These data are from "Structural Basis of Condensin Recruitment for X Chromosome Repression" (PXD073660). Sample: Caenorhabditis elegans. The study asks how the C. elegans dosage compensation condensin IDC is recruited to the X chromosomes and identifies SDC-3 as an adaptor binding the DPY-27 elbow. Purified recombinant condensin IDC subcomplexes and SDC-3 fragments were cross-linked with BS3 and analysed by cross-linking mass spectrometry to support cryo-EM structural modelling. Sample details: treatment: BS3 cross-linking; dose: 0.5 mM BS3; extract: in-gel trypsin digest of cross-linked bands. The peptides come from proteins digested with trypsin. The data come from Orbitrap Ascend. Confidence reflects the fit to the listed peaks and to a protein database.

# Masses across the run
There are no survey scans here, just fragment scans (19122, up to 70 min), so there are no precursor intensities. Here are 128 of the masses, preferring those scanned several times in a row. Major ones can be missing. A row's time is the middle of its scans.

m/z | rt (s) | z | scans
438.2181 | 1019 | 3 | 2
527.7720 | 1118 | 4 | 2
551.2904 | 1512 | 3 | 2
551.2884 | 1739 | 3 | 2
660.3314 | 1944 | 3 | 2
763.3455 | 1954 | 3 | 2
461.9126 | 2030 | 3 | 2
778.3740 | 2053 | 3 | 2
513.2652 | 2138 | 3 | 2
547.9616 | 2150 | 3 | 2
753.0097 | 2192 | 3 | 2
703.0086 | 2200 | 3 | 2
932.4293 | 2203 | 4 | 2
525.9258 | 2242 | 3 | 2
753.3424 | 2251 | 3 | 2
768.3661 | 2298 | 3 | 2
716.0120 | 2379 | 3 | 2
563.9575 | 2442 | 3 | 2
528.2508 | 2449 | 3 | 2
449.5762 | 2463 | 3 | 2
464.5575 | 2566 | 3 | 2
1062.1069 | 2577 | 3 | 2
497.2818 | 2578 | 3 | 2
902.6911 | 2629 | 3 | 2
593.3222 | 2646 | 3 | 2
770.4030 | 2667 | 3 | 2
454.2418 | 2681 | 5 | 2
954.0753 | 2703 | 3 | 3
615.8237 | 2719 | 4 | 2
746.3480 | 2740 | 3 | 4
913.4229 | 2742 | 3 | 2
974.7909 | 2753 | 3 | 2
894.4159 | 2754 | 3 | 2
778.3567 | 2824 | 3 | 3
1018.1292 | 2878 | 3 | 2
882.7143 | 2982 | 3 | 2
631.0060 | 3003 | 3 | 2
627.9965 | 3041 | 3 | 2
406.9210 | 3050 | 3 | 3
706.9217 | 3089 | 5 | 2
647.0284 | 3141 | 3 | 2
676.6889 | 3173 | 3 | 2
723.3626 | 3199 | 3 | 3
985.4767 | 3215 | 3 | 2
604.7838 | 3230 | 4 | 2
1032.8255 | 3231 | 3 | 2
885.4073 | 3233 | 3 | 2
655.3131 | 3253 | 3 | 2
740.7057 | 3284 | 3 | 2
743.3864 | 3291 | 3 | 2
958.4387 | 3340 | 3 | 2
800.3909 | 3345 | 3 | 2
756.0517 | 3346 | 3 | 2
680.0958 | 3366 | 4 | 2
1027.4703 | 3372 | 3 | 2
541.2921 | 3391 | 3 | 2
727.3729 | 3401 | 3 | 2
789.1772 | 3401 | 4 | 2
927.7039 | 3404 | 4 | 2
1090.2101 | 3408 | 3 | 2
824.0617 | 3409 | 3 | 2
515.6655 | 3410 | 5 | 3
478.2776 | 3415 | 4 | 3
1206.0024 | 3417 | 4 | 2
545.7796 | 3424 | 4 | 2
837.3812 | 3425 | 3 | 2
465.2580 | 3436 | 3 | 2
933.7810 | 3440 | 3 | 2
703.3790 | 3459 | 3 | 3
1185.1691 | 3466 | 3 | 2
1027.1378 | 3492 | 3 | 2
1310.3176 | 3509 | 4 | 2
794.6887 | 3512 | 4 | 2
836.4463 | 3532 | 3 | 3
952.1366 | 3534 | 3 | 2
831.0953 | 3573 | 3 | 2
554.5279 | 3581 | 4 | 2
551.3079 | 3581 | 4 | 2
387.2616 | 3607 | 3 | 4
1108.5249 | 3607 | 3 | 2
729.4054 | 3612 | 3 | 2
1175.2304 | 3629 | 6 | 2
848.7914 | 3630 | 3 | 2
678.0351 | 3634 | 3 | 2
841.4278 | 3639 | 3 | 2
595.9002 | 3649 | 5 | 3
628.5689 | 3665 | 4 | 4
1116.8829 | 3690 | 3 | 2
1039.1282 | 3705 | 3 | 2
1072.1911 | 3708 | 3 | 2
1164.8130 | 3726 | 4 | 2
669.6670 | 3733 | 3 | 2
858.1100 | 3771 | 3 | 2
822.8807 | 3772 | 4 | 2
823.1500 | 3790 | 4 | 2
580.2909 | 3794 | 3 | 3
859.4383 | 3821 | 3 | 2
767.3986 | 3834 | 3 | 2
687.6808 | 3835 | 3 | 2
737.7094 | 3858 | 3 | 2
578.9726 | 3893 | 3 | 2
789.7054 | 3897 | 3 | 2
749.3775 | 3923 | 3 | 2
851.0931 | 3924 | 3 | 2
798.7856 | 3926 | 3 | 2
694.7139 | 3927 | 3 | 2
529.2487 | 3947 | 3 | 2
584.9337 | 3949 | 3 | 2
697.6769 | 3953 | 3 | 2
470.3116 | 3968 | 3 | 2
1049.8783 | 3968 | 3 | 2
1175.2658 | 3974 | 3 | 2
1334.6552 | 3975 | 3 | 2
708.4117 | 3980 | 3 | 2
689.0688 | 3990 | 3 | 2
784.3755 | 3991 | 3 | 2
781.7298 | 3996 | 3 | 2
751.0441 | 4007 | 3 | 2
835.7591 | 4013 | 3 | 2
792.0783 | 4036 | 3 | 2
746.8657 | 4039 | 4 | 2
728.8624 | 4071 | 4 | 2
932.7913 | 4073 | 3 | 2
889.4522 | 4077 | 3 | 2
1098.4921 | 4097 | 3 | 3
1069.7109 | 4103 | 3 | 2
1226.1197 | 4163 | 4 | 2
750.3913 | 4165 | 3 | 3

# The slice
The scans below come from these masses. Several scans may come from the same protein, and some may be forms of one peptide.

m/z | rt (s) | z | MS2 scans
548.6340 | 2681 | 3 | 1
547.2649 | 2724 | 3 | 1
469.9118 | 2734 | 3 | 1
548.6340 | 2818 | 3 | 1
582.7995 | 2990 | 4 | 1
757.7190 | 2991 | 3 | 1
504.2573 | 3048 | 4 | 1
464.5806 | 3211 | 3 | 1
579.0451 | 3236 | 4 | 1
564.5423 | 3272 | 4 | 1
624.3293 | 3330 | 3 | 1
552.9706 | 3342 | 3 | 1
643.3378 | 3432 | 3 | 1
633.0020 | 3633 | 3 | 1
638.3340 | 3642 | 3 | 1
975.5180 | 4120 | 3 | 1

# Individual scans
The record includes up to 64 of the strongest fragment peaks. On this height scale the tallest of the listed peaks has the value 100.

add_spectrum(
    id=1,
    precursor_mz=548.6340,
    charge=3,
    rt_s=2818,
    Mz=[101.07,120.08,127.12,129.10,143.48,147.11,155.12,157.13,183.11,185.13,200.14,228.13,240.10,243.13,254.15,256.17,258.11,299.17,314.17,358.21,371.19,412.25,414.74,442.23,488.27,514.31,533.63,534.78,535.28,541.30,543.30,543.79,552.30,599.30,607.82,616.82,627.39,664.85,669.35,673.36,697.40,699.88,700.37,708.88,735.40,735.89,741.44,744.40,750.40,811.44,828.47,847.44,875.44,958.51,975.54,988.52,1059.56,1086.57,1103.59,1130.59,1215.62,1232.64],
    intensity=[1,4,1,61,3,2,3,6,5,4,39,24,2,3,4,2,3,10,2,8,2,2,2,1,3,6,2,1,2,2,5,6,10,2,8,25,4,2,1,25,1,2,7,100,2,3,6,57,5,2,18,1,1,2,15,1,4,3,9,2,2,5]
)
Ranking:
#1 (+57.02)-VAALEQFSNLRPNK - probable, 85%
Source protein: Condensin complex subunit capg-1 (capg-1, G5EFJ4)
Identified fragments: 147.11 [y1], 358.21 [y3], 514.31 [y4], 627.39 [y5], 741.44 [y6], 828.47 [y7], 414.74 [y7++], 975.54 [y8], 488.27 [y8++], 1103.59 [y9], 552.30 [y9++], 1232.64 [y10], 616.82 [y10++], 673.36 [y11++], 708.88 [y12++], 744.40 [y13++], 228.13 [b2], 299.17 [b3], 412.25 [b4], 541.30 [b5], 669.35 [b6], 811.44 [y7-NH3], 958.51 [y8-NH3], 1086.57 [y9-NH3], 543.30 [y9-H2O++], 543.79 [y9-NH3++], 1215.62 [y10-NH3], 607.82 [y10-H2O++], 664.85 [y11-NH3++], 699.88 [y12-H2O++], 700.37 [y12-NH3++], 735.40 [y13-H2O++], 735.89 [y13-NH3++], 129.10 [a1], 200.14 [a2], 157.13 [internal AL-CO], 185.13 [internal AL], 240.10 [internal EQ-H2O], 243.13 [internal LE], 256.17 [internal AAL], 258.11 [internal EQ], 314.17 [internal ALE], 371.19 [internal LEQ], 442.23 [internal ALEQ], 101.07 [Q immonium], 120.08 [F immonium]

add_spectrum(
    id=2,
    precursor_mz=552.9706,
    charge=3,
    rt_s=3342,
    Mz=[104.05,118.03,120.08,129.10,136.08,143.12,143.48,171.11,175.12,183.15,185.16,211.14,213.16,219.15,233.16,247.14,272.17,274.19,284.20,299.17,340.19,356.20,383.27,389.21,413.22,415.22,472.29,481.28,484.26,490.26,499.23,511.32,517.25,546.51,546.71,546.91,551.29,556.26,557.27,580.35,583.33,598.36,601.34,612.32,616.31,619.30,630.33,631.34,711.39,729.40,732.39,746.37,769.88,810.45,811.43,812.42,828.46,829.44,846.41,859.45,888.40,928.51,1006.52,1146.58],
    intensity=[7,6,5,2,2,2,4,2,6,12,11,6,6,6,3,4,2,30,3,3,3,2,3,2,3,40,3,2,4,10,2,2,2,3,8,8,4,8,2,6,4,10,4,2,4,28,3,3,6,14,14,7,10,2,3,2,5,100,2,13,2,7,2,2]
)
Ranking:
#1 LVAVQSMVPLETDVR - confident, 99%
Source protein: Condensin complex subunit capg-1 (capg-1, G5EFJ4)
Identified fragments: 175.12 [y1], 274.19 [y2], 389.21 [y3], 490.26 [y4], 619.30 [y5], 732.39 [y6], 829.44 [y7], 415.22 [y7++], 928.51 [y8], 1146.58 [y10], 213.16 [b2], 284.20 [b3], 383.27 [b4], 511.32 [b5], 598.36 [b6], 729.40 [b7], 828.46 [b8], 580.35 [b6-H2O], 711.39 [b7-H2O], 810.45 [b8-H2O], 811.43 [b8-NH3], 185.16 [a2], 143.12 [internal VA-CO], 171.11 [internal VA], 183.15 [internal PL-CO], 211.14 [internal PL], 299.17 [internal AVQ], 340.19 [internal PLE], 556.26 [internal PLETD], 104.05 [M immonium]

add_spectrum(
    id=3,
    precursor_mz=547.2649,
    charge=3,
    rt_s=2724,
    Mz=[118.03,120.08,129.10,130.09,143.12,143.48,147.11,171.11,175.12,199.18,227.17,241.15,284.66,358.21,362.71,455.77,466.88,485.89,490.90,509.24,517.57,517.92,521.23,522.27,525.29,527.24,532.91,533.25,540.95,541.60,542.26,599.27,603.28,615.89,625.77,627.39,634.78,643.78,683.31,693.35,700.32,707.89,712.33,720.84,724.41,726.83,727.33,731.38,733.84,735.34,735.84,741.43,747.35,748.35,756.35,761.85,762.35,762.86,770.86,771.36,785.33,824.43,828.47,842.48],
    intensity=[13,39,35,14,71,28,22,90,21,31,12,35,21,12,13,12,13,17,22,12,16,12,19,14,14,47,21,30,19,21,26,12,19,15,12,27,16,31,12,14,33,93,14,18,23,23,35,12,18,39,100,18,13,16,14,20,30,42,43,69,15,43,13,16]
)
Against scan 1, this peptide measures about 4.11 Da lighter. Recurring here: scan 1's y1, y3, y5, y6 and y7.
Ranking:
#1 VAALEQFSNLRPNK and an iron(III) ion in place of three protons (+52.911 Da), position not fixed by the fragments - probable, 90%
Source protein: Condensin complex subunit capg-1 (capg-1, G5EFJ4)
Identified fragments: 147.11 [y1], 358.21 [y3], 627.39 [y5], 741.43 [y6], 828.47 [y7], 466.88 [y11+++], 735.34 [y12++], 770.86 [y13++], 171.11 [b2], 129.10 [y1-H2O], 130.09 [y1-NH3], 724.41 [y6-NH3], 362.71 [y6-NH3++], 726.83 [y12-NH3++], 761.85 [y13-H2O++], 762.35 [y13-NH3++], 143.12 [a2], 120.08 [F immonium], 727.33 [y12-NH3++ M+1], 762.86 [y13-NH3++ M+1], 771.36 [y13++ M+1]

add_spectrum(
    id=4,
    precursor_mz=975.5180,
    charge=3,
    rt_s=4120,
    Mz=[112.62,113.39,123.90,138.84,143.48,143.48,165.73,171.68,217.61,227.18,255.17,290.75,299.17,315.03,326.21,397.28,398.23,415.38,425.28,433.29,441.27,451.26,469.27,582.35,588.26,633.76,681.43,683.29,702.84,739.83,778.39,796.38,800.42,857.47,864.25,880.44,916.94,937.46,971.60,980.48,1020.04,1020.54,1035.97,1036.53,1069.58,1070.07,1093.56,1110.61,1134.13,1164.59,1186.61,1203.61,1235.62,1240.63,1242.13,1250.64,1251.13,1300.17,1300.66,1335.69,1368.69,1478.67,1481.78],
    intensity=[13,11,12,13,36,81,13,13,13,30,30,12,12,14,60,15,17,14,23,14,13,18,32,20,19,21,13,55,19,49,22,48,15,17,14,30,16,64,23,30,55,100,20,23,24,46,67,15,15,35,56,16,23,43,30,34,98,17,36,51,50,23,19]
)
Ranking:
#1 (+42.01)-LVAVQSM(+15.99)VPLETDVRLLSDIVYYDK - unlikely, 30%
Source protein: Condensin complex subunit capg-1 (capg-1, G5EFJ4), if the peptide is right
Identified fragments: 588.26 [y4], 800.42 [y6], 1020.04 [y17++], 1069.58 [y18++], 1186.61 [y20++], 1250.64 [y21++], 1300.17 [y22++], 1335.69 [y23++], 255.17 [b2], 326.21 [b3], 425.28 [b4], 1242.13 [y21-NH3++], 1110.61 [b20-H2O++], 227.18 [a2], 397.28 [a4], 299.17 [internal AVQ], 1020.54 [y17++ M+1], 1070.07 [y18++ M+1]

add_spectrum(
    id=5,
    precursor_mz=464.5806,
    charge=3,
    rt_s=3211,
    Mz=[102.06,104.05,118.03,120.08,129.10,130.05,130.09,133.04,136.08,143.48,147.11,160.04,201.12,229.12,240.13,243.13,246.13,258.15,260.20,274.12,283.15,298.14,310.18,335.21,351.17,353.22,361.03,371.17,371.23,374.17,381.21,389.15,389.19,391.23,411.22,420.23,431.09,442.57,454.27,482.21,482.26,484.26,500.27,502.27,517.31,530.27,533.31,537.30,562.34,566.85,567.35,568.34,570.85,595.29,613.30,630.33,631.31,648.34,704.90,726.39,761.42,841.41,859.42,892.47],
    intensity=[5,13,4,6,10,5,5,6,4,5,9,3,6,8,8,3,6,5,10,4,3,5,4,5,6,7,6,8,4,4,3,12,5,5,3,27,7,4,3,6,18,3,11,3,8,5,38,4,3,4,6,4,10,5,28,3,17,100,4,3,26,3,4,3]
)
Ranking:
#1 EKIEMLDLC(+57.02)LK - confident, 99%
Source protein: Condensin complex subunit capg-1 (capg-1, G5EFJ4)
Identified fragments: 147.11 [y1], 260.20 [y2], 420.23 [y3], 533.31 [y4], 648.34 [y5], 761.42 [y6], 381.21 [y6++], 892.47 [y7], 258.15 [b2], 371.23 [b3], 500.27 [b4], 631.31 [b5], 859.42 [b7], 129.10 [y1-H2O], 130.09 [y1-NH3], 630.33 [y5-H2O], 240.13 [b2-H2O], 353.22 [b3-H2O], 482.26 [b4-H2O], 613.30 [b5-H2O], 726.39 [b6-H2O], 841.41 [b7-H2O], 102.06 [a1], 201.12 [internal LD-CO], 229.12 [internal LD], 243.13 [internal IE], 246.13 [internal LC(+57.02)-CO], 274.12 [internal LC(+57.02)], 374.17 [internal IEM], 389.15 [internal DLC(+57.02)], 502.27 [internal KIEM], 104.05 [M immonium], 133.04 [C(cam) immonium]

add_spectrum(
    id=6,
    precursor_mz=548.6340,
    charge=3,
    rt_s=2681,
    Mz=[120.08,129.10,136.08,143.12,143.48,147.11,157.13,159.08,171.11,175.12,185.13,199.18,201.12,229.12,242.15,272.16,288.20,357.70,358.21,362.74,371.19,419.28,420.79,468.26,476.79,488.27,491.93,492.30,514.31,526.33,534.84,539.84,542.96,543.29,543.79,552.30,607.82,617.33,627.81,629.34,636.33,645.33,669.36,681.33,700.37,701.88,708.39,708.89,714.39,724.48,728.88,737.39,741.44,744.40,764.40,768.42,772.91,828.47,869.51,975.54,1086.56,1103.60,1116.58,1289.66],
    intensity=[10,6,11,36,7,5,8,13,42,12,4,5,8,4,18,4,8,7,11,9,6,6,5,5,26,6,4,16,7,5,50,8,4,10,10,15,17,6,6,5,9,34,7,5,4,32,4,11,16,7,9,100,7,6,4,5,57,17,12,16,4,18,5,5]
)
Same precursor as scan 1, but 2 min earlier. A modification may sit on another residue here, which would move the fragments between the two sites. Recurring here: scan 1's y3, y4, y6, y7, y8, y8++, y9 and y9++.
Ranking:
#1 VAALE(+57.02)QFSNLRPNK - probable, 90%
Source protein: Condensin complex subunit capg-1 (capg-1, G5EFJ4)
Identified fragments: 147.11 [y1], 358.21 [y3], 514.31 [y4], 741.44 [y6], 828.47 [y7], 975.54 [y8], 488.27 [y8++], 1103.60 [y9], 552.30 [y9++], 1289.66 [y10], 645.33 [y10++], 701.88 [y11++], 468.26 [y11+++], 737.39 [y12++], 491.93 [y12+++], 772.91 [y13++], 171.11 [b2], 242.15 [b3], 669.36 [b6], 129.10 [y1-H2O], 1086.56 [y9-NH3], 543.29 [y9-H2O++], 543.79 [y9-NH3++], 636.33 [y10-H2O++], 728.88 [y12-NH3++], 764.40 [y13-NH3++], 143.12 [a2], 542.96 [precursor-NH3+++], 157.13 [internal AL-CO], 185.13 [internal AL], 371.19 [internal ALE(+57.02)], 120.08 [F immonium]

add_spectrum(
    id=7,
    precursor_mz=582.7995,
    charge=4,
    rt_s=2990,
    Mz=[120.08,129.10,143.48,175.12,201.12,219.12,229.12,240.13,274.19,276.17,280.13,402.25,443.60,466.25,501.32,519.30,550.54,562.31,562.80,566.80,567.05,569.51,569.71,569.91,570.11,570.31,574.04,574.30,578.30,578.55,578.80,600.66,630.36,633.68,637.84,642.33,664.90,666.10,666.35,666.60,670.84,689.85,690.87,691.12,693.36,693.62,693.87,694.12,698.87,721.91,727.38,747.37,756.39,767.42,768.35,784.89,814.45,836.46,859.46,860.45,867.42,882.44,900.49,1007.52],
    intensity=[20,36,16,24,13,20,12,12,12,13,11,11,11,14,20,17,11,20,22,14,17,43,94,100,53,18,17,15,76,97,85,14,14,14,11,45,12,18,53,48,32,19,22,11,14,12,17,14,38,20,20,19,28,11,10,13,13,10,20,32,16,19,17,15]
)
Ranking:
#1 EKIE(+57.02)M(+15.99)LDLC(+57.02)LKDHEVNIR - unlikely, 30%
#2 EKIEM(+15.99)LD(+57.02)LC(+57.02)LKDHEVNIR - unlikely, 20%
#3 EK(+57.02)IEM(+15.99)LDLC(+57.02)LKDHEVNIR - unlikely, 10%
The peaks do not settle the modification site.
Source protein: Condensin complex subunit capg-1 (capg-1, G5EFJ4), if the peptide is right
Identified fragments for the first candidate: 175.12 [y1], 402.25 [y3], 501.32 [y4], 630.36 [y5], 767.42 [y6], 882.44 [y7], 562.31 [y9++], 642.33 [y10++], 698.87 [y11++], 466.25 [y11+++], 756.39 [y12++], 550.54 [y17++++], 747.37 [y12-H2O++], 240.13 [b2-H2O], 566.80 [precursor-CH4SO++++], 578.30 [precursor-H2O++++], 578.55 [precursor-NH3++++], 567.05 [precursor-CH4SO++++ M+1], 578.80 [precursor-NH3++++ M+1]

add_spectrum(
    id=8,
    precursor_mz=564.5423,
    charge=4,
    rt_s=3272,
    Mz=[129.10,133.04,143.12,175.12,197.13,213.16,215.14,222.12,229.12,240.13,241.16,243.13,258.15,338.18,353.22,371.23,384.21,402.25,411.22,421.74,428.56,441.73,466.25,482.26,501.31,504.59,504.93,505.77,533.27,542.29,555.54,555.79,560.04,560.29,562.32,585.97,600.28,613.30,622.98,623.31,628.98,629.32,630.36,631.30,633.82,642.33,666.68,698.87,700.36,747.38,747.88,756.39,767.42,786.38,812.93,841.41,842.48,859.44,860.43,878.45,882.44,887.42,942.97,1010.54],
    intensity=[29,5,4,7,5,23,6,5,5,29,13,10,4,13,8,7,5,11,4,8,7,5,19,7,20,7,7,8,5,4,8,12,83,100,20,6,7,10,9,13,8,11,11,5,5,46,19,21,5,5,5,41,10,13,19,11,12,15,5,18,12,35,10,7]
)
Compared with scan 5, this peptide measures about 863.42 Da heavier. Shared peaks include that scan's b2 and b3. Moved by the same mass, divided by the ion's charge: that scan's y1 to 1010.54 (y8 here), y6++ to 812.93 (y13++ here).
Ranking:
#1 EKIEMLDLC(+57.02)LKDHEVNIR - confident, 99%
Source protein: Condensin complex subunit capg-1 (capg-1, G5EFJ4)
Identified fragments: 175.12 [y1], 402.25 [y3], 501.31 [y4], 630.36 [y5], 767.42 [y6], 384.21 [y6++], 882.44 [y7], 441.73 [y7++], 1010.54 [y8], 505.77 [y8++], 562.32 [y9++], 642.33 [y10++], 428.56 [y10+++], 698.87 [y11++], 466.25 [y11+++], 756.39 [y12++], 504.59 [y12+++], 812.93 [y13++], 542.29 [y13+++], 878.45 [y14++], 585.97 [y14+++], 942.97 [y15++], 628.98 [y15+++], 666.68 [y16+++], 258.15 [b2], 371.23 [b3], 623.31 [b10++], 633.82 [y10-NH3++], 747.38 [y12-H2O++], 240.13 [b2-H2O], 353.22 [b3-H2O], 482.26 [b4-H2O], 613.30 [b5-H2O], 841.41 [b7-H2O], 560.04 [precursor-H2O++++], 560.29 [precursor-NH3++++], 215.14 [internal IE-CO], 229.12 [internal LD], 243.13 [internal IE], 133.04 [C(cam) immonium], 504.93 [y12+++ M+1], 629.32 [y15+++ M+1], 747.88 [y12-H2O++ M+1]

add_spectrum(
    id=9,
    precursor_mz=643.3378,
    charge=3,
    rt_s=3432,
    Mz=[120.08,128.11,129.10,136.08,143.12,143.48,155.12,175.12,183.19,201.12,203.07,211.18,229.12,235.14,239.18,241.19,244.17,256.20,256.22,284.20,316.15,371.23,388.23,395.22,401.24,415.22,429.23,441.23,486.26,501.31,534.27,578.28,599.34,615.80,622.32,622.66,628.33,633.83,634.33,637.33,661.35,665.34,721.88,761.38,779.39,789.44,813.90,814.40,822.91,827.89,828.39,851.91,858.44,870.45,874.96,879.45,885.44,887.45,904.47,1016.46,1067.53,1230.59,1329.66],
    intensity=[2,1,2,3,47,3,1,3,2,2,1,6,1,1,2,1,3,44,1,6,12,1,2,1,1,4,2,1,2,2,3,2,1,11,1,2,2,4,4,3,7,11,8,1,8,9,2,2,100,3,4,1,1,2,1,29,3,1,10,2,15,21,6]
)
Ranking:
#1 (+57.02)-LLSDIVYYDKC(+57.02)LNVR - likely, 80%
Source protein: Condensin complex subunit capg-1 (capg-1, G5EFJ4), if the peptide is right
Identified fragments: 175.12 [y1], 388.23 [y3], 501.31 [y4], 661.35 [y5], 789.44 [y6], 395.22 [y6++], 904.47 [y7], 1067.53 [y8], 534.27 [y8++], 1230.59 [y9], 615.80 [y9++], 1329.66 [y10], 665.34 [y10++], 721.88 [y11++], 779.39 [y12++], 822.91 [y13++], 879.45 [y14++], 284.20 [b2], 371.23 [b3], 486.26 [b4], 599.34 [b5], 634.33 [b10++], 813.90 [y13-H2O++], 870.45 [y14-H2O++], 143.12 [a1], 256.20 [a2], 637.33 [precursor-H2O+++], 201.12 [internal LS], 203.07 [internal SD], 229.12 [internal DI], 316.15 [internal LSD], 415.22 [internal SDIV], 429.23 [internal LSDI], 136.08 [Y immonium], 814.40 [y13-H2O++ M+1]

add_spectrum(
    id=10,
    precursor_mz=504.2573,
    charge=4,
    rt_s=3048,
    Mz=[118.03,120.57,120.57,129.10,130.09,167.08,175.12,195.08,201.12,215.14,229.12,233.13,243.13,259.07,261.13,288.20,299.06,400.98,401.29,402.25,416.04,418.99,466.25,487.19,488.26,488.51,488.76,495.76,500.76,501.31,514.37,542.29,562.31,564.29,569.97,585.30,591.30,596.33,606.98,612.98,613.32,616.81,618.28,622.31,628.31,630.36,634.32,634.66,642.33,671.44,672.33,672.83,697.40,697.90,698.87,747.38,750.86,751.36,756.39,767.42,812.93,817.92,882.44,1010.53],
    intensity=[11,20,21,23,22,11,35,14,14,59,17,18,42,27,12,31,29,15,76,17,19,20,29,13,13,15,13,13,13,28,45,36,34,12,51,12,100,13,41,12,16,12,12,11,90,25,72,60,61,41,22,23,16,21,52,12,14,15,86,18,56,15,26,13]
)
Relative to scan 8, this peptide measures about 241.14 Da lighter. Shared peaks include that scan's y8, y9++, y10++, y11++, y11+++, y12++, y13++ and y13+++.
Ranking:
#1 IEM(+15.99)LDLC(+57.02)LKDHEVNIR - confident, 99%
Source protein: Condensin complex subunit capg-1 (capg-1, G5EFJ4)
Identified fragments: 175.12 [y1], 288.20 [y2], 402.25 [y3], 501.31 [y4], 630.36 [y5], 767.42 [y6], 882.44 [y7], 1010.53 [y8], 562.31 [y9++], 642.33 [y10++], 698.87 [y11++], 466.25 [y11+++], 756.39 [y12++], 812.93 [y13++], 542.29 [y13+++], 591.30 [y14+++], 634.32 [y15+++], 243.13 [b2], 618.28 [b5], 747.38 [y12-H2O++], 215.14 [a2], 488.26 [precursor-CH4SO++++], 201.12 [internal LD-CO], 229.12 [internal LD], 233.13 [internal M(+15.99)L-CO], 261.13 [internal M(+15.99)L], 488.51 [precursor-CH4SO++++ M+1], 488.76 [precursor-CH4SO++++ M+2]

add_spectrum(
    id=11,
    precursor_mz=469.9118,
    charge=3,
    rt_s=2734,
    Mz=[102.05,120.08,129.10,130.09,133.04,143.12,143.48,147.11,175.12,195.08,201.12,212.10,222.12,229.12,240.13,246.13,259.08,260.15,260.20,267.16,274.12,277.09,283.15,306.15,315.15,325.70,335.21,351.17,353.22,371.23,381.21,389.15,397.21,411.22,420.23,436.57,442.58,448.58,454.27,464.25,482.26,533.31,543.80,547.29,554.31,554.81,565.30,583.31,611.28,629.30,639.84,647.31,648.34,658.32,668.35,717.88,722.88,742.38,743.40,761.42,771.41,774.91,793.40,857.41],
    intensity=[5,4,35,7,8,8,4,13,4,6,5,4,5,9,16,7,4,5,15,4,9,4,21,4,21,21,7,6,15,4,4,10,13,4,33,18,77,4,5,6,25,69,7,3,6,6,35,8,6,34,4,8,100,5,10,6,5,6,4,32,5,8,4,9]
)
Against scan 5, this peptide measures about 15.99 Da heavier. The peaks in common include scan 5's b3, y1, y2, y3, y4, y5, y6 and y6++. Shifted by that mass: that scan's b5 to 647.31.
Ranking:
#1 EKIEM(+15.99)LDLC(+57.02)LK - confident, 99%
Source protein: Condensin complex subunit capg-1 (capg-1, G5EFJ4)
Identified fragments: 147.11 [y1], 260.20 [y2], 420.23 [y3], 533.31 [y4], 267.16 [y4++], 648.34 [y5], 761.42 [y6], 381.21 [y6++], 639.84 [y10++], 371.23 [b3], 647.31 [b5], 129.10 [y1-H2O], 130.09 [y1-NH3], 240.13 [b2-H2O], 353.22 [b3-H2O], 482.26 [b4-H2O], 583.31 [b5-CH4SO], 629.30 [b5-H2O], 315.15 [b5-H2O++], 742.38 [b6-H2O], 857.41 [b7-H2O], 102.05 [a1], 448.58 [precursor-CH4SO+++], 201.12 [internal LD-CO], 229.12 [internal LD], 246.13 [internal LC(+57.02)-CO], 259.08 [internal EM(+15.99)-H2O], 274.12 [internal LC(+57.02)], 277.09 [internal EM(+15.99)], 389.15 [internal DLC(+57.02)], 133.04 [C(cam) immonium]

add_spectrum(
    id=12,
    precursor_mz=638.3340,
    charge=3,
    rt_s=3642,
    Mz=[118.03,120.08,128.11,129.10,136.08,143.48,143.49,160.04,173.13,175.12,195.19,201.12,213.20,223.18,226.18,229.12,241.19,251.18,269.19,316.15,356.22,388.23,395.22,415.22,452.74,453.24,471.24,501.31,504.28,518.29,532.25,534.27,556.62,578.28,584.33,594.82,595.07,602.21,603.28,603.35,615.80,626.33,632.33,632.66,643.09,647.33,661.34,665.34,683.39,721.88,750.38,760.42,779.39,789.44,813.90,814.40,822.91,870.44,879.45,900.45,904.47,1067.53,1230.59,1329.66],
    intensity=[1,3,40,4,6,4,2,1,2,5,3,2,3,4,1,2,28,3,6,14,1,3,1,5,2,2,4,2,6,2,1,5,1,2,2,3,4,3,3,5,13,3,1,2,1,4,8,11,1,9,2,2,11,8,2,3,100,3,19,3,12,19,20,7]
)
Ranking:
#1 (+42.01)-LLSDIVYYDKC(+57.02)LNVR - likely, 75%
Source protein: Condensin complex subunit capg-1 (capg-1, G5EFJ4), if the peptide is right
Identified fragments: 175.12 [y1], 388.23 [y3], 501.31 [y4], 661.34 [y5], 789.44 [y6], 395.22 [y6++], 904.47 [y7], 452.74 [y7++], 1067.53 [y8], 534.27 [y8++], 1230.59 [y9], 615.80 [y9++], 1329.66 [y10], 665.34 [y10++], 721.88 [y11++], 779.39 [y12++], 822.91 [y13++], 879.45 [y14++], 269.19 [b2], 356.22 [b3], 471.24 [b4], 584.33 [b5], 683.39 [b6], 813.90 [y13-H2O++], 814.40 [y13-NH3++], 870.44 [y14-H2O++], 251.18 [b2-H2O], 453.24 [b4-H2O], 128.11 [a1], 241.19 [a2], 632.33 [precursor-H2O+++], 173.13 [internal LS-CO], 201.12 [internal LS], 229.12 [internal DI], 316.15 [internal LSD], 415.22 [internal SDIV], 136.08 [Y immonium], 632.66 [precursor-H2O+++ M+1]

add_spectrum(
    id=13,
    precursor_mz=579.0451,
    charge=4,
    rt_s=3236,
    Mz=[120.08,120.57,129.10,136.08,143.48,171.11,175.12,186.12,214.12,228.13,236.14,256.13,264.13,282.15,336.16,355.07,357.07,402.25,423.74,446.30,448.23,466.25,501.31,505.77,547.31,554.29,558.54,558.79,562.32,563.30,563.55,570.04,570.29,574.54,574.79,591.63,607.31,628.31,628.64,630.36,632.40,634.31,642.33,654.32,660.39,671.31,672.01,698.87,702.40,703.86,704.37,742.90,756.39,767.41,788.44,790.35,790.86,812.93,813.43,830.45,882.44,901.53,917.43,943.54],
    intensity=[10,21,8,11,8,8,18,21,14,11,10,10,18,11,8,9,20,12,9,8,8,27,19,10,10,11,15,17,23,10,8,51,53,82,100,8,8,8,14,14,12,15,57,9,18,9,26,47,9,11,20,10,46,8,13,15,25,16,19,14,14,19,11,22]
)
Compared with scan 8, this peptide measures about 58.01 Da heavier. Shared peaks include that scan's y7, y8++, y9++, y10++, y11++, y11+++, y12++ and y13++.
Ranking:
#1 (+42.01)-EKIEM(+15.99)LDLC(+57.02)LKDHEVNIR - possible, 55%
#2 EK(+42.01)IEM(+15.99)LDLC(+57.02)LKDHEVNIR - unlikely, 25%
The peaks do not settle the modification site.
Source protein: Condensin complex subunit capg-1 (capg-1, G5EFJ4), if the peptide is right
Identified fragments for the first candidate: 175.12 [y1], 402.25 [y3], 501.31 [y4], 630.36 [y5], 767.41 [y6], 882.44 [y7], 505.77 [y8++], 562.32 [y9++], 642.33 [y10++], 698.87 [y11++], 466.25 [y11+++], 756.39 [y12++], 812.93 [y13++], 634.31 [y15+++], 672.01 [y16+++], 917.43 [b7], 282.15 [b2-H2O], 671.31 [b5-H2O], 336.16 [b5-H2O++], 574.54 [precursor-H2O++++], 574.79 [precursor-NH3++++], 186.12 [internal VN-CO], 214.12 [internal VN], 228.13 [internal NI], 813.43 [y13++ M+1]

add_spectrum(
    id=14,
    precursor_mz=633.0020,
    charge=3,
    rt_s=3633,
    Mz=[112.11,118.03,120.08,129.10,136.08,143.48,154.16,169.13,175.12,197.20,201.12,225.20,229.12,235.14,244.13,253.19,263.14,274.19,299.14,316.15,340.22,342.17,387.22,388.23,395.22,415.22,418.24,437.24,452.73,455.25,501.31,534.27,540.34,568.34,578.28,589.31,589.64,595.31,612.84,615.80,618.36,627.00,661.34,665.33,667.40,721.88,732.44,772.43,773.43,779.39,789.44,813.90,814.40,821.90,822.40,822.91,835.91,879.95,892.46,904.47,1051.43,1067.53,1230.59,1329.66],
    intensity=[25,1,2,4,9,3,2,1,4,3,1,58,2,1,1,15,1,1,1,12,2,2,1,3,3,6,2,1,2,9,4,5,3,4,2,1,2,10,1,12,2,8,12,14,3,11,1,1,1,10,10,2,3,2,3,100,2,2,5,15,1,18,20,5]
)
Ranking:
#1 (+26.02)-LLSDIVYYDKC(+57.02)LNVR - possible, 40%
Source protein: Condensin complex subunit capg-1 (capg-1, G5EFJ4), if the peptide is right
Identified fragments: 175.12 [y1], 274.19 [y2], 388.23 [y3], 501.31 [y4], 661.34 [y5], 789.44 [y6], 395.22 [y6++], 904.47 [y7], 452.73 [y7++], 1067.53 [y8], 534.27 [y8++], 1230.59 [y9], 615.80 [y9++], 1329.66 [y10], 665.33 [y10++], 721.88 [y11++], 779.39 [y12++], 822.91 [y13++], 253.19 [b2], 340.22 [b3], 455.25 [b4], 568.34 [b5], 667.40 [b6], 813.90 [y13-H2O++], 814.40 [y13-NH3++], 437.24 [b4-H2O], 112.11 [a1], 225.20 [a2], 540.34 [a5], 627.00 [precursor-H2O+++], 201.12 [internal LS], 229.12 [internal DI], 235.14 [internal VY-CO], 244.13 [internal DK], 263.14 [internal VY], 316.15 [internal LSD], 415.22 [internal SDIV], 136.08 [Y immonium]

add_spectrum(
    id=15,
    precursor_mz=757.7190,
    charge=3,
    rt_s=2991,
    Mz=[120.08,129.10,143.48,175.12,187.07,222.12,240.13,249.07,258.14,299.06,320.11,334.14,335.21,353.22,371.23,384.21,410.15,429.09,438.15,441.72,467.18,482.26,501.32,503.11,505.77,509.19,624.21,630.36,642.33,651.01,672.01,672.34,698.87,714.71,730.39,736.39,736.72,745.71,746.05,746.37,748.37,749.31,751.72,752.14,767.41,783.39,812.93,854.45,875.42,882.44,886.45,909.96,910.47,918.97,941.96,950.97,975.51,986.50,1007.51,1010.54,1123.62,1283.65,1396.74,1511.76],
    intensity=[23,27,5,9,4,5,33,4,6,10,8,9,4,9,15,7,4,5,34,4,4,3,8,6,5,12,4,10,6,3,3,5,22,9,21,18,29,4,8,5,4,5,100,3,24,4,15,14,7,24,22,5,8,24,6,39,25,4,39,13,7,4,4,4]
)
Relative to scan 8, the neutral mass is about 16.00 Da heavier. Shared peaks include that scan's y6++, y7, y7++, y8, y8++, y10++, y11++ and y13++. Shifted by that mass, divided by the ion's charge: that scan's y14++ to 886.45, y15++ to 950.97, y16+++ to 672.01.
Ranking:
#1 EKIEM(+15.99)LDLC(+57.02)LKDHEVNIR - confident, 99%
Source protein: Condensin complex subunit capg-1 (capg-1, G5EFJ4)
Identified fragments: 175.12 [y1], 501.32 [y4], 630.36 [y5], 767.41 [y6], 384.21 [y6++], 882.44 [y7], 441.72 [y7++], 1010.54 [y8], 505.77 [y8++], 1123.62 [y9], 1283.65 [y10], 642.33 [y10++], 1396.74 [y11], 698.87 [y11++], 1511.76 [y12], 812.93 [y13++], 886.45 [y14++], 950.97 [y15++], 1007.51 [y16++], 672.01 [y16+++], 714.71 [y17+++], 258.14 [b2], 371.23 [b3], 875.42 [b7], 854.45 [y14-CH4SO++], 918.97 [y15-CH4SO++], 941.96 [y15-H2O++], 975.51 [y16-CH4SO++], 240.13 [b2-H2O], 353.22 [b3-H2O], 482.26 [b4-H2O], 736.39 [precursor-CH4SO+++], 751.72 [precursor-H2O+++], 672.34 [y16+++ M+1], 736.72 [precursor-CH4SO+++ M+1]

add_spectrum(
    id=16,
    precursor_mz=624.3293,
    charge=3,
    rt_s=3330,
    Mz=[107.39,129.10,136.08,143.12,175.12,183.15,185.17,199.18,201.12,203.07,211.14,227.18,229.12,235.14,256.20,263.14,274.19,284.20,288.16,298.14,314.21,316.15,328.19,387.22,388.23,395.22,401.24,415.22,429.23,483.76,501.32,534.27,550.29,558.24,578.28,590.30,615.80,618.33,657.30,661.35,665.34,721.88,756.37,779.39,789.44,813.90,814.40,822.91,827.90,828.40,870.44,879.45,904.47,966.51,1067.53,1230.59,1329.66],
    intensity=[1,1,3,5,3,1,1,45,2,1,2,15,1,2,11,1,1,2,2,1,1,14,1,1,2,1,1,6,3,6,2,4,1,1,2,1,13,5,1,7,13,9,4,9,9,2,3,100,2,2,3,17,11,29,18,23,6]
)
Ranking:
#1 LLSDIVYYDKC(+57.02)LNVR - confident, 99%
Source protein: Condensin complex subunit capg-1 (capg-1, G5EFJ4)
Identified fragments: 175.12 [y1], 274.19 [y2], 388.23 [y3], 501.32 [y4], 661.35 [y5], 789.44 [y6], 395.22 [y6++], 904.47 [y7], 1067.53 [y8], 534.27 [y8++], 1230.59 [y9], 615.80 [y9++], 1329.66 [y10], 665.34 [y10++], 721.88 [y11++], 779.39 [y12++], 822.91 [y13++], 879.45 [y14++], 227.18 [b2], 314.21 [b3], 429.23 [b4], 813.90 [y13-H2O++], 814.40 [y13-NH3++], 870.44 [y14-H2O++], 199.18 [a2], 401.24 [a4], 618.33 [precursor-H2O+++], 201.12 [internal LS], 203.07 [internal SD], 229.12 [internal DI], 235.14 [internal VY-CO], 263.14 [internal VY], 298.14 [internal LSD-H2O], 316.15 [internal LSD], 328.19 [internal DIV], 415.22 [internal SDIV], 136.08 [Y immonium]

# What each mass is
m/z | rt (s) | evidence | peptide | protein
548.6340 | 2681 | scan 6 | VAALE(+57.02)QFSNLRPNK | capg-1
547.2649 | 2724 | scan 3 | VAALEQFSNLRPNK with an iron(III) ion in place of three protons (+52.911 Da); the site is not settled | capg-1
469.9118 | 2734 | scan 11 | EKIEM(+15.99)LDLC(+57.02)LK | capg-1
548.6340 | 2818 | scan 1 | (+57.02)-VAALEQFSNLRPNK | capg-1
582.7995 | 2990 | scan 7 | EKIE(+57.02)M(+15.99)LDLC(+57.02)LKDHEVNIR (only a guess) | capg-1, if the peptide is right
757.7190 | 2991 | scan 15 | EKIEM(+15.99)LDLC(+57.02)LKDHEVNIR | capg-1
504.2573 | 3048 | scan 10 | IEM(+15.99)LDLC(+57.02)LKDHEVNIR | capg-1
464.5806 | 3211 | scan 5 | EKIEMLDLC(+57.02)LK | capg-1
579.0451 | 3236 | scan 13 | (+42.01)-EKIEM(+15.99)LDLC(+57.02)LKDHEVNIR (uncertain) | capg-1, if the peptide is right
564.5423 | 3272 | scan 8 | EKIEMLDLC(+57.02)LKDHEVNIR | capg-1
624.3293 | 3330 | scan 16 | LLSDIVYYDKC(+57.02)LNVR | capg-1
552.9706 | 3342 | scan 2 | LVAVQSMVPLETDVR | capg-1
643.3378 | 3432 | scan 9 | (+57.02)-LLSDIVYYDKC(+57.02)LNVR (uncertain) | capg-1, if the peptide is right
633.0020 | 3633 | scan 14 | (+26.02)-LLSDIVYYDKC(+57.02)LNVR (only a guess) | capg-1, if the peptide is right
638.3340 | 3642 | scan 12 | (+42.01)-LLSDIVYYDKC(+57.02)LNVR (uncertain) | capg-1, if the peptide is right
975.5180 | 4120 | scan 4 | (+42.01)-LVAVQSM(+15.99)VPLETDVRLLSDIVYYDK (only a guess) | capg-1, if the peptide is right

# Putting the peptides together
- Scans 1, 2, 3, 5, 6, 8, 10, 11, 15 and 16: 6 peptides of Condensin complex subunit capg-1 (capg-1, G5EFJ4). These scans cover residues 292-335 and 339-356 of its 1153 residues. Scans 4, 7, 9, 12, 13 and 14 may belong here too.